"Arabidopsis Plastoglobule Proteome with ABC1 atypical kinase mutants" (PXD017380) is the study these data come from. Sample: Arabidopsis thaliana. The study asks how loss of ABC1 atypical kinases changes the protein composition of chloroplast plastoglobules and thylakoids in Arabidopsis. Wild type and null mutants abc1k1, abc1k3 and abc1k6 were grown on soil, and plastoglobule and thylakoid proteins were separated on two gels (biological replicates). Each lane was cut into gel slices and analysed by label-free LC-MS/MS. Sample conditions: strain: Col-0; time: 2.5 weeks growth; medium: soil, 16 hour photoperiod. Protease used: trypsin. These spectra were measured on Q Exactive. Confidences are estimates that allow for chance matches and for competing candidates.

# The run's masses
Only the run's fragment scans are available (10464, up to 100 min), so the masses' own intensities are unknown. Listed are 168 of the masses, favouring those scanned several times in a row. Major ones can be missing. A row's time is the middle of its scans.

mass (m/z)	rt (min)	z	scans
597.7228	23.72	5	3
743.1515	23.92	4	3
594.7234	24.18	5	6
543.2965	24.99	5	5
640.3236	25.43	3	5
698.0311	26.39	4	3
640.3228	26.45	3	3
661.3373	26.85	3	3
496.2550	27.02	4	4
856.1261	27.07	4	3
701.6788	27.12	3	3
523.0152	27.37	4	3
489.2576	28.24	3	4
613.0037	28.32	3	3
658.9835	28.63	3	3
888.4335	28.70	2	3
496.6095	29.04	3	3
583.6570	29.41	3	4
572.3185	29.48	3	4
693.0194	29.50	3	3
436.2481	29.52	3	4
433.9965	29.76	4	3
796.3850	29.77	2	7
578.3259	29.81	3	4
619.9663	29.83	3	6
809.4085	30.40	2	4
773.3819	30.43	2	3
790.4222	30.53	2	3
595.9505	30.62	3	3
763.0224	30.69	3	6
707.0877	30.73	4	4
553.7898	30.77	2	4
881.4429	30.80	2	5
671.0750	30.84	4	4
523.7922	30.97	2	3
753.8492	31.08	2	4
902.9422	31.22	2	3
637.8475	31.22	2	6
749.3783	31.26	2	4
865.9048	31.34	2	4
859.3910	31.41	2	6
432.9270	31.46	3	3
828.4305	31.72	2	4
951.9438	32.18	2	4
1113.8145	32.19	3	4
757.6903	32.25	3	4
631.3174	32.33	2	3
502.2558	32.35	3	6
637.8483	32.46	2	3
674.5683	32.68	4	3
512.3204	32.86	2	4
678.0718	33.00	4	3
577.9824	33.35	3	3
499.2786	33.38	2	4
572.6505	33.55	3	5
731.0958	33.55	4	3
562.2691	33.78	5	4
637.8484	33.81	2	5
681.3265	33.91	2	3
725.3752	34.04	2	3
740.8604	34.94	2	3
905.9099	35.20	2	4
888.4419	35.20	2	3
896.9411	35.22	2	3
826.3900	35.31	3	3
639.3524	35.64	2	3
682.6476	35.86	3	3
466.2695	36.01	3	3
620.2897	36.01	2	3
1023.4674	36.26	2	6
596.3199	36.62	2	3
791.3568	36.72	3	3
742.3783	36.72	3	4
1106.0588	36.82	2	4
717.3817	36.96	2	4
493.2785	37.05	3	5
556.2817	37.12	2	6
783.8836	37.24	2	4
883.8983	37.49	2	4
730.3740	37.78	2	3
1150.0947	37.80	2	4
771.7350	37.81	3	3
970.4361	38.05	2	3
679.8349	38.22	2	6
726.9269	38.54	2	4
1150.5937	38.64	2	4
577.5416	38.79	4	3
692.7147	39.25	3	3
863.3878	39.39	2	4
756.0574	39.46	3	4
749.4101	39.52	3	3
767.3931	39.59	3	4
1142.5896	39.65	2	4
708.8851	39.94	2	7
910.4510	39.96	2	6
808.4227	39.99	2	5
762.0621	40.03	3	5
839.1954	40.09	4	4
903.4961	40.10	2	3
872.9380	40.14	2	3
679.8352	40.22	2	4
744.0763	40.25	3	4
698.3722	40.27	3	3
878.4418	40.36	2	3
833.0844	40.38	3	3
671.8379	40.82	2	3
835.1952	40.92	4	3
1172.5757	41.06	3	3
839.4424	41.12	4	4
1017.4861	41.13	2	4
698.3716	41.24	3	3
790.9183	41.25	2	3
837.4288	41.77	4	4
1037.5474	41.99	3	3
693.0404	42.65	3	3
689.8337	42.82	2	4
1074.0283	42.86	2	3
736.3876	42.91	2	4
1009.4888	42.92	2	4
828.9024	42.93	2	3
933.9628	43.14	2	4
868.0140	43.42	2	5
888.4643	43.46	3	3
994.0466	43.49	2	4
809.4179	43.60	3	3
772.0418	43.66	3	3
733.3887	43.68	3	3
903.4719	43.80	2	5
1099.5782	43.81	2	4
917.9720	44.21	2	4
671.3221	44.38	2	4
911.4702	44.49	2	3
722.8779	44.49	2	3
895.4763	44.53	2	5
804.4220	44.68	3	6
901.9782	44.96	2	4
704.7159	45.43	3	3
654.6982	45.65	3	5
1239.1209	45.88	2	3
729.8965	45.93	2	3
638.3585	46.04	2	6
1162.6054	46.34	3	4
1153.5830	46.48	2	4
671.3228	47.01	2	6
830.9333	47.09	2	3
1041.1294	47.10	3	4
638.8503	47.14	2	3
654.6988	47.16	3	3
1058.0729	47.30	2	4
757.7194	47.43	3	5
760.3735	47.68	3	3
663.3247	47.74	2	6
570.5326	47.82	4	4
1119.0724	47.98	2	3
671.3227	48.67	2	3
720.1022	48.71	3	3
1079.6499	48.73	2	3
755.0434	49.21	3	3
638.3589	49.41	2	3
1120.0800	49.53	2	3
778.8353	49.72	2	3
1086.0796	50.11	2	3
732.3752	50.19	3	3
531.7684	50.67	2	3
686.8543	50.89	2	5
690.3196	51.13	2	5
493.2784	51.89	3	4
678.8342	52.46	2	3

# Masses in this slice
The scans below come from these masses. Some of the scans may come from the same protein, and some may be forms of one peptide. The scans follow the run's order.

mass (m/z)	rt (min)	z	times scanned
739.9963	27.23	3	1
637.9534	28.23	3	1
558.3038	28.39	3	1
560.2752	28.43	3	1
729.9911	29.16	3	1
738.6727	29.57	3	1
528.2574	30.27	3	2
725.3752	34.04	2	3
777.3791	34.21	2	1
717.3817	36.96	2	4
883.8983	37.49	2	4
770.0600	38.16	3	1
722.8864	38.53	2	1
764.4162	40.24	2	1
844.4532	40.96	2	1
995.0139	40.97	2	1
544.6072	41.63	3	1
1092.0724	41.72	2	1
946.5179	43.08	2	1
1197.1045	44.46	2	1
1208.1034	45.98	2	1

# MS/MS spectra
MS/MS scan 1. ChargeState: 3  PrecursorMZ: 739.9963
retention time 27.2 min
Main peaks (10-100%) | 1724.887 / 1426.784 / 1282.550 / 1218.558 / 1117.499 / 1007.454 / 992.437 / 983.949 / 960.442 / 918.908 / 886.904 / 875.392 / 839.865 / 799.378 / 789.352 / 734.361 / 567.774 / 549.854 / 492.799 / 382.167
Marked peaks: 734.361 y7, 1007.454 y10, 1282.550 y12, 789.352 y15²⁺, 839.865 y16²⁺, 875.392 y17²⁺, 918.908 y18²⁺, 992.437 y19²⁺, 799.378 b8, 1117.499 y11-CH4SO, 1218.558 y12-CH4SO, 886.904 y18-CH4SO²⁺, 960.442 y19-CH4SO²⁺
Best hit: AYFSATSAHTC[+71.0371]TGDGNAM[+15.9949]VAR, probability 0.40
From: Succinate dehydrogenase [ubiquinone] flavoprotein subunit 1, mitochondrial (SDH1-1, O82663) (or a close relative), if the peptide is right

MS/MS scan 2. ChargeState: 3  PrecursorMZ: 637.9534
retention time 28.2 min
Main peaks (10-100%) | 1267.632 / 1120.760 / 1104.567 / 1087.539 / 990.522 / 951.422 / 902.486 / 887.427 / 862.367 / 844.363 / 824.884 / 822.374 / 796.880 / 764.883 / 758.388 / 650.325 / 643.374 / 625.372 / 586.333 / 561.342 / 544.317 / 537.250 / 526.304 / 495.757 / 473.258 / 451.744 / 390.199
Marked peaks: 537.250 y4, 650.325 y5, 822.374 y7, 951.422 y8, 796.880 y14²⁺, 862.367 b8, 586.333 y5-CH4SO, 1087.539 y10-CH4SO, 764.883 y14-CH4SO²⁺, 844.363 b8-H2O
Best hit: DGM[+15.9949]PTKDTVEGDLM[+15.9949]SQR, probability 0.90
From: ABC transporter F family member 3 (ABCF3, Q8H0V6)

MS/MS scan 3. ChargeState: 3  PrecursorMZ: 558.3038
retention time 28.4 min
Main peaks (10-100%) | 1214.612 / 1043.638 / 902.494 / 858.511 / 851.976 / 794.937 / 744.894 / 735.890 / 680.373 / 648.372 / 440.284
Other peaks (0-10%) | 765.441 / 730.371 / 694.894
Marked peaks: 648.372 y5, 858.511 y7, 1043.638 y9, 680.373 y12²⁺, 744.894 y13²⁺, 735.890 y13-H2O²⁺
Best hit: AIESNDGKPLPLYQK, probability 0.90
From: Mitochondrial dicarboxylate/tricarboxylate transporter DTC (DTC, Q9C5M0)

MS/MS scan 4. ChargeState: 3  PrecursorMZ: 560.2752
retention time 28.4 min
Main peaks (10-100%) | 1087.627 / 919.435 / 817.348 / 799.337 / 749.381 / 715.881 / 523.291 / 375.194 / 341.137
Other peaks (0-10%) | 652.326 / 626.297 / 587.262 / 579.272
Marked peaks: 523.291 y4, 652.326 y5, 749.381 y6, 375.194 y6²⁺, 587.262 b5, 817.348 b7, 799.337 b7-H2O
Best hit: HYQTGETLPENVYK, probability 0.90
From: Probable cytosolic oligopeptidase A (CYOP, Q949P2)

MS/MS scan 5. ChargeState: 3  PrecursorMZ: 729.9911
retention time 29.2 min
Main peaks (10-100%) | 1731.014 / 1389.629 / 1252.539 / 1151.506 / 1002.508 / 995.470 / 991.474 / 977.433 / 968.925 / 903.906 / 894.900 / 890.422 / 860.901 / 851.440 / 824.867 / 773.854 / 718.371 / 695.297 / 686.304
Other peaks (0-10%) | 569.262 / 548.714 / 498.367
Marked peaks: 718.371 y7, 890.422 y9, 991.474 y10, 1151.506 y11, 1252.539 y12, 1389.629 y13, 695.297 y13²⁺, 824.867 y16²⁺, 903.906 y18²⁺, 977.433 y19²⁺, 686.304 y13-H2O²⁺, 894.900 y18-H2O²⁺, 968.925 y19-NH3²⁺
Best hit: AYFSATSAHTC[+57.0215]TGDGNAMVAR, probability 0.90
From: Succinate dehydrogenase [ubiquinone] flavoprotein subunit 1, mitochondrial (SDH1-1, O82663) (or a close relative)

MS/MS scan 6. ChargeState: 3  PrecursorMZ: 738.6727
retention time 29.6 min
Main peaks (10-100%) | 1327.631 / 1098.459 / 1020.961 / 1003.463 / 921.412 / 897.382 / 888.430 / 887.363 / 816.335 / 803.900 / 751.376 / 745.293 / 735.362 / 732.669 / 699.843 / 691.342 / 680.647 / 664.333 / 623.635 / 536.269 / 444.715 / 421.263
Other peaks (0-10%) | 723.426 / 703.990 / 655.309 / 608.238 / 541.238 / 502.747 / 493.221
Marked peaks: 421.263 y3, 664.333 y5, 751.376 y6, 888.430 y7, 444.715 y7²⁺, 1003.463 y8, 1327.631 y11, 699.843 y12²⁺, 735.362 y13²⁺, 803.900 y14²⁺, 680.647 y18³⁺, 608.238 b6, 745.293 b7, 816.335 b8, 887.363 b9, 1098.459 b11, 897.382 b17²⁺, 493.221 y8-H2O²⁺, 655.309 y11-H2O²⁺, 732.669 parent-H2O³⁺
Best hit: SSGDNFHAAPNIDHSQDFVR, probability 0.99
From: Alpha-amylase 3, chloroplastic (AMY3, Q94A41)

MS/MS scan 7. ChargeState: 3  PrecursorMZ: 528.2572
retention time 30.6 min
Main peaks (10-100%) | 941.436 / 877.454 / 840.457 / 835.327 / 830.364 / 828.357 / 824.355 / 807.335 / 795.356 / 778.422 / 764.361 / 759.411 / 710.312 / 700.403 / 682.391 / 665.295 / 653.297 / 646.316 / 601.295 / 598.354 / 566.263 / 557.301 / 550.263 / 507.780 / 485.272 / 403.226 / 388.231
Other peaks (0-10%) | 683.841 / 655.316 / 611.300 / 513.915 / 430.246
Marked peaks: 403.226 y3, 566.263 y4, 653.297 y5, 710.312 y6, 824.355 y7, 683.841 y12²⁺, 646.316 b6, 759.411 b7, 807.335 y7-NH3, 430.246 internal KPFG
Best hit: TDKPFGINGSM[+31.9898]DLR, probability 0.90
From: Photosystem II 10 kDa polypeptide, chloroplastic (PSBR, P27202)

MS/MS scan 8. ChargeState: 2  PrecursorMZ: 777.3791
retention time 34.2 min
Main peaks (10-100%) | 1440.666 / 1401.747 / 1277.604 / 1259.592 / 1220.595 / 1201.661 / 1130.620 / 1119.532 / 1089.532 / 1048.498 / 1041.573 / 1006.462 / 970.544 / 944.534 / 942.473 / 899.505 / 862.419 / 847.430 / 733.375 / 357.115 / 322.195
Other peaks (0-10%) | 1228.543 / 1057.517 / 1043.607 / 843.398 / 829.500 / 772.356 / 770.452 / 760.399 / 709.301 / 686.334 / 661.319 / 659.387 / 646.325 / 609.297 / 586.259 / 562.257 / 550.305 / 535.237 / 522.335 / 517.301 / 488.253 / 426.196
Marked peaks: 517.301 y4, 733.375 y6, 862.419 y7, 1048.498 y8, 1119.532 y9, 1220.595 y10, 1277.604 y11, 1440.666 y12, 1259.592 y11-H2O, 488.253 b5-H2O
Best hit: IYGTAWESEEQLK, probability 0.99
From: Threonine--tRNA ligase, chloroplastic/mitochondrial 2 (EMB2761, F4IFC5)

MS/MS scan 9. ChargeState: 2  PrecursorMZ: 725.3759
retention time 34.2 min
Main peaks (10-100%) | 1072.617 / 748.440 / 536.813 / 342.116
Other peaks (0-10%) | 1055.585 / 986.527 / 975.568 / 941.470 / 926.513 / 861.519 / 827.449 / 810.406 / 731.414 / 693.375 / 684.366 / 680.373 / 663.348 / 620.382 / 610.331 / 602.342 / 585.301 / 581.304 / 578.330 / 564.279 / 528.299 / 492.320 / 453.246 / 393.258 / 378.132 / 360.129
Marked peaks: 492.320 y4, 620.382 y5, 748.440 y6, 861.519 y7, 975.568 y8, 1072.617 y9, 536.813 y9²⁺, 610.331 y10²⁺, 378.132 b3, 731.414 y6-NH3, 1055.585 y9-NH3, 528.299 y9-NH3²⁺, 578.330 y10-CH4SO²⁺, 360.129 b3-H2O, 693.375 parent-CH4SO²⁺, 453.246 internal PNIQ, 581.304 internal PNIQQ, 680.373 internal PNIQQV
Best hit: ETM[+15.9949]PNIQQVFVK, probability 0.99
From: Ferredoxin-dependent glutamate synthase 1, chloroplastic/mitochondrial (GLU1, Q9ZNZ7)

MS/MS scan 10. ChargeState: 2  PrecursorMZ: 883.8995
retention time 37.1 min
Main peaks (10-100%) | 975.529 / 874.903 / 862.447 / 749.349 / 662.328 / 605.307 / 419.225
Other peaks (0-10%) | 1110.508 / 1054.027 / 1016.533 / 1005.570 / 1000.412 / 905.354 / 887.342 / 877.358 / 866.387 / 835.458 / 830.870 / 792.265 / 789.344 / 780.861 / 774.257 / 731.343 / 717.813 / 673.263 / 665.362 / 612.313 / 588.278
Marked peaks: nothing assigned
Best hit: none found

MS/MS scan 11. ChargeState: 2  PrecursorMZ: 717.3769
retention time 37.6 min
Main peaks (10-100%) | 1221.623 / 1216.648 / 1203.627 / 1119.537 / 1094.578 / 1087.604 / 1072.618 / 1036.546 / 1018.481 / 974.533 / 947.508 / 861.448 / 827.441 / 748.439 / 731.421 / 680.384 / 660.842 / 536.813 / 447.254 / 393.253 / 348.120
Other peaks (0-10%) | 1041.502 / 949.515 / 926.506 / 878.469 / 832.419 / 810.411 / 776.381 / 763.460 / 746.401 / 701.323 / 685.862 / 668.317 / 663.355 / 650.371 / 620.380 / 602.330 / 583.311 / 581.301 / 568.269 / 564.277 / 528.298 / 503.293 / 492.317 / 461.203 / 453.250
Compared with scan 9, this peptide measures about 16.00 Da lighter. Shared peaks include that scan's y4, y5, y6, y9 and y9²⁺. Moved by the same mass, divided by the ion's charge: that scan's y10²⁺ to 602.330.
Marked peaks: 393.253 y3, 492.317 y4, 620.380 y5, 748.439 y6, 1072.618 y9, 536.813 y9²⁺, 602.330 y10²⁺, 1041.502 b9, 731.421 y6-NH3, 528.298 y9-NH3²⁺, 668.317 b6-H2O, 453.250 internal PNIQ
Best hit: ETMPNIQQVFVK, probability 0.99
From: Ferredoxin-dependent glutamate synthase 1, chloroplastic/mitochondrial (GLU1, Q9ZNZ7)

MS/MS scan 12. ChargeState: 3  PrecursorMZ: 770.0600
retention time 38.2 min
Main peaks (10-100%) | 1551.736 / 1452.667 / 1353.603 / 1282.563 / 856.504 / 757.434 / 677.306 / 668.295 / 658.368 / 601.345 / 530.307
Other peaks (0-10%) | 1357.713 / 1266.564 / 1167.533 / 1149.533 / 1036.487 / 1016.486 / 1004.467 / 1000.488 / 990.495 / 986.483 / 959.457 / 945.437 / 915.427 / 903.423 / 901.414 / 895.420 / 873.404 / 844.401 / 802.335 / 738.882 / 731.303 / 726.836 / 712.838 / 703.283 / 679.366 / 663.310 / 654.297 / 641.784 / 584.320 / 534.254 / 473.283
Marked peaks: 473.283 y5, 530.307 y6, 601.345 y7, 658.368 y8, 757.434 y9, 856.504 y10, 903.423 b8, 1004.467 b9, 1167.533 b10, 1282.563 b11, 641.784 b11²⁺, 1353.603 b12, 677.306 b12²⁺, 1452.667 b13, 726.836 b13²⁺, 1551.736 b14, 584.320 y7-NH3, 534.254 b5-H2O, 1149.533 b10-H2O, 668.295 b12-H2O²⁺
Best hit: SSYTIVDHTYDAVVVGAGGAGLR, probability 0.99
From: Succinate dehydrogenase [ubiquinone] flavoprotein subunit 1, mitochondrial (SDH1-1, O82663) (or a close relative)

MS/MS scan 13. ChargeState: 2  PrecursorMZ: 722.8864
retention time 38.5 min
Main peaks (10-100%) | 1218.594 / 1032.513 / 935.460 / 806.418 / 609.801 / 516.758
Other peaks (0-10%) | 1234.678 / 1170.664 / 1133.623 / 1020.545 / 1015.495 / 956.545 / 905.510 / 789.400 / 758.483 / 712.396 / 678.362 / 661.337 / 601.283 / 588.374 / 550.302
Marked peaks: 550.302 y4, 678.362 y5, 806.418 y6, 935.460 y7, 1032.513 y8, 516.758 y8²⁺, 1218.594 y9, 609.801 y9²⁺, 661.337 y5-NH3, 1015.495 y8-NH3, 601.283 y9-NH3²⁺
Best hit: LIWPEQQEFVR, probability 0.99
From: Phytyl ester synthase 1, chloroplastic (PES1, Q9ZVN2)

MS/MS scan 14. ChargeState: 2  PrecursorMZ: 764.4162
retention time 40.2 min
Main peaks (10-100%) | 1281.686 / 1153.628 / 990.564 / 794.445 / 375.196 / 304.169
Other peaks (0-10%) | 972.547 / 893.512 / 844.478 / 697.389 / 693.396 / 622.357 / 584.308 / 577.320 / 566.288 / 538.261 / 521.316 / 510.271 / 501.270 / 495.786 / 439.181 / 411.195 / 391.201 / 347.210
Marked peaks: 521.316 y4, 622.357 y5, 693.396 y6, 794.445 y7, 893.512 y8, 990.564 y9, 495.786 y9²⁺, 1153.628 y10, 577.320 y10²⁺, 1281.686 y12, 304.169 b3, 538.261 b5, 972.547 y9-H2O, 510.271 a5, 584.308 internal PVTATN
Best hit: VFGAYPVTATNLFK, probability 0.99
From: Phytyl ester synthase 1, chloroplastic (PES1, Q9ZVN2)

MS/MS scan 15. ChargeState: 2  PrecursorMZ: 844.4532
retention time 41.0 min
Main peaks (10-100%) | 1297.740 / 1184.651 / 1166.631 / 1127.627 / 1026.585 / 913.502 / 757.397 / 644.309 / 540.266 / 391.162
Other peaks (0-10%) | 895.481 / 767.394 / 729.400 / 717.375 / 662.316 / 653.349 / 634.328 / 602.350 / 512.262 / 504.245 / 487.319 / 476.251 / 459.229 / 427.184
Marked peaks: 487.319 y4, 602.350 y5, 717.375 y6, 913.502 y8, 1026.585 y9, 1127.627 y10, 1184.651 y11, 1297.740 y12, 391.162 b4, 504.245 b5, 662.316 b7, 895.481 y8-H2O, 1166.631 y11-H2O, 644.309 b7-H2O, 757.397 b8-H2O, 476.251 a5, 427.184 internal PVDD, 540.266 internal PVDDL, 653.349 internal PVDDLI
Best hit: FGGELGTIPVDDLINK, probability 0.99
From: Threonine--tRNA ligase, chloroplastic/mitochondrial 2 (EMB2761, F4IFC5)

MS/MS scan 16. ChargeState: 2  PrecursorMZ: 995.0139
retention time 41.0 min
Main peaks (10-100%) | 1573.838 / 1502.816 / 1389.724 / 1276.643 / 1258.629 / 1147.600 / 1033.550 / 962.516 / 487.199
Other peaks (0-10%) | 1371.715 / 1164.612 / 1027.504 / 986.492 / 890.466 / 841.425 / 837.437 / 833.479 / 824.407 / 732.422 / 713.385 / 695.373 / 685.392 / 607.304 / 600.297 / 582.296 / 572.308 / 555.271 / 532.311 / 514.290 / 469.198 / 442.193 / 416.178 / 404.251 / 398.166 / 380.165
Marked peaks: 404.251 y4, 532.311 y5, 732.422 y7, 833.479 y8, 962.516 y9, 1033.550 y10, 1147.600 y11, 1276.643 y12, 1389.724 y13, 695.373 y13²⁺, 1502.816 y14, 1573.838 y15, 416.178 b5, 600.297 b7, 713.385 b8, 1027.504 b11, 514.290 y5-H2O, 1258.629 y12-H2O, 1371.715 y13-H2O, 398.166 b5-H2O, 469.198 b6-H2O, 582.296 b7-H2O, 824.407 b9-H2O, 572.308 a7, 685.392 a8, 986.492 parent-NH3²⁺
Best hit: AGATDAILENAETSLQLGSK, probability 0.99
From: K(+) efflux antiporter 3, chloroplastic (KEA3, Q9M0Z3)

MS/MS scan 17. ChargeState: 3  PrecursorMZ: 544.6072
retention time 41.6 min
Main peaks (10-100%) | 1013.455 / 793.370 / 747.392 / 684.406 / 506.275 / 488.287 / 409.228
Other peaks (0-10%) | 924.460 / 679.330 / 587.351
Marked peaks: 506.275 y4, 679.330 b6, 793.370 b7, 1013.455 b9
Best hit: AVIELENYGLPFSR and an aluminium ion in place of three protons (+23.958 Da), position not fixed by the fragments, probability 0.40
From: Succinate dehydrogenase [ubiquinone] flavoprotein subunit 1, mitochondrial (SDH1-1, O82663) (or a close relative), if the peptide is right

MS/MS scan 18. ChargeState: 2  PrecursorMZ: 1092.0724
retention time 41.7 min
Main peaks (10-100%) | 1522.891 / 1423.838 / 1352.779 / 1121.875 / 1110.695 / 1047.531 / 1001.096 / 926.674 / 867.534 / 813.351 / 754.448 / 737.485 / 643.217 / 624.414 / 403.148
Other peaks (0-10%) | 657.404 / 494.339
Marked peaks: 624.414 y6, 737.485 y7, 1110.695 y10, 1352.779 y12, 1423.838 y13, 1522.891 y14, 643.217 b6-H2O, 403.148 internal ESEG
Best hit: EESEGEVANQPLYLPGLIPK, probability 0.90
From: Phytyl ester synthase 1, chloroplastic (PES1, Q9ZVN2)

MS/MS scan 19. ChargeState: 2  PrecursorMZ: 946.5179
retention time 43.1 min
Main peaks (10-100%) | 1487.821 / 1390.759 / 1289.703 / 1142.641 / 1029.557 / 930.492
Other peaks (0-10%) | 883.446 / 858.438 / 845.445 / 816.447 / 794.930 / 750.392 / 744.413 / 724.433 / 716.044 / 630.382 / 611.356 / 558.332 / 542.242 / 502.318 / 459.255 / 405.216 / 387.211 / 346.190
Marked peaks: 502.318 y4, 630.382 y5, 816.447 y7, 930.492 y8, 1029.557 y9, 1142.641 y10, 1289.703 y11, 1390.759 y12, 1487.821 y13, 744.413 y13²⁺, 794.930 y14²⁺, 405.216 b4, 750.392 b7, 845.445 b8-H2O, 558.332 internal PTFLV
Best hit: FGVTPTFLVNADQLEIK, probability 0.99
From: Ferredoxin-dependent glutamate synthase 1, chloroplastic/mitochondrial (GLU1, Q9ZNZ7) (or a close relative)

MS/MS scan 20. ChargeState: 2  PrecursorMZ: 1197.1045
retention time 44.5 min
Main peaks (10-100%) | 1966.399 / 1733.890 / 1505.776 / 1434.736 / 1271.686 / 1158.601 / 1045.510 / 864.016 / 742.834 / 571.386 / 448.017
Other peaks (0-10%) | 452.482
Marked peaks: 571.386 y5, 1045.510 y9, 1158.601 y10, 1271.686 y11, 1434.736 y12, 1505.776 y13
Best hit: NVAAGM[+15.9949]TGGLAYLLDEDDTLLPK, probability 0.90
From: Ferredoxin-dependent glutamate synthase 1, chloroplastic/mitochondrial (GLU1, Q9ZNZ7)

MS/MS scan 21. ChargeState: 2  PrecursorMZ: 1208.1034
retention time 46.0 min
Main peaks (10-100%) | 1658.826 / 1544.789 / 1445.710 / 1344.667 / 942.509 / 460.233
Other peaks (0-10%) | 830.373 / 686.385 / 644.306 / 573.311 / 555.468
Marked peaks: 460.233 y4, 573.311 y5, 686.385 y6, 942.509 y8, 1344.667 y11, 1445.710 y12, 1544.789 y13, 1658.826 y14
Best hit: DTLGQEINVTC[+57.0215]E[+14.0157]VQQLLGNNR, probability 0.40
From: ATP synthase subunit beta, chloroplastic (atpB, P19366), if the peptide is right

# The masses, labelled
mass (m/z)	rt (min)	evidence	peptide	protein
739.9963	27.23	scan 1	AYFSATSAHTC[+71.0371]TGDGNAM[+15.9949]VAR (only a guess)	SDH1-1 (or a close relative), if the peptide is right
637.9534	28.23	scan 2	DGM[+15.9949]PTKDTVEGDLM[+15.9949]SQR	ABCF3
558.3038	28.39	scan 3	AIESNDGKPLPLYQK	DTC
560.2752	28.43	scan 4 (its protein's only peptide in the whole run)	HYQTGETLPENVYK	CYOP (rests on one peptide)
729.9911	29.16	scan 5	AYFSATSAHTC[+57.0215]TGDGNAMVAR	SDH1-1 (or a close relative)
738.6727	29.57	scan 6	SSGDNFHAAPNIDHSQDFVR	AMY3
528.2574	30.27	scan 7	TDKPFGINGSM[+31.9898]DLR	PSBR
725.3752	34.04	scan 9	ETM[+15.9949]PNIQQVFVK	GLU1
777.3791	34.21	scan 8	IYGTAWESEEQLK	EMB2761
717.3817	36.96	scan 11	ETMPNIQQVFVK	GLU1
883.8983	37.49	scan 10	unlabelled	-
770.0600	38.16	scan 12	SSYTIVDHTYDAVVVGAGGAGLR	SDH1-1 (or a close relative)
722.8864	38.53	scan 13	LIWPEQQEFVR	PES1
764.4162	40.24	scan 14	VFGAYPVTATNLFK	PES1
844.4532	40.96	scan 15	FGGELGTIPVDDLINK	EMB2761
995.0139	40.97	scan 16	AGATDAILENAETSLQLGSK	KEA3
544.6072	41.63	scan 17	AVIELENYGLPFSR with an aluminium ion in place of three protons (+23.958 Da); the site is not settled (only a guess)	SDH1-1 (or a close relative), if the peptide is right
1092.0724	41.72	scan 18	EESEGEVANQPLYLPGLIPK	PES1
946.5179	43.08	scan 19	FGVTPTFLVNADQLEIK	GLU1 (or a close relative)
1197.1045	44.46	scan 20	NVAAGM[+15.9949]TGGLAYLLDEDDTLLPK	GLU1
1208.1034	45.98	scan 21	DTLGQEINVTC[+57.0215]E[+14.0157]VQQLLGNNR (only a guess)	atpB, if the peptide is right

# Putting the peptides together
- Scans 5 and 12: 2 peptides of Succinate dehydrogenase [ubiquinone] flavoprotein subunit 1, mitochondrial (SDH1-1, O82663). These scans cover residues 41-63 and 251-271 of its 634 residues. Each could also come from a close relative. Scans 1 and 17 may belong here too.
- Scans 8 and 15: 2 peptides of Threonine--tRNA ligase, chloroplastic/mitochondrial 2 (EMB2761, F4IFC5). These scans cover residues 229-241 and 624-639 of its 650 residues.
- Scans 9, 11, 19 and 20: 3 peptides of Ferredoxin-dependent glutamate synthase 1, chloroplastic/mitochondrial (GLU1, Q9ZNZ7). These scans cover residues 228-239, 1050-1066 and 1519-1541 of its 1622 residues. 1 of the peptides could also come from a close relative.
- Scans 13, 14 and 18: 3 peptides of Phytyl ester synthase 1, chloroplastic (PES1, Q9ZVN2). These scans cover residues 501-514, 542-552 and 606-625 of its 704 residues.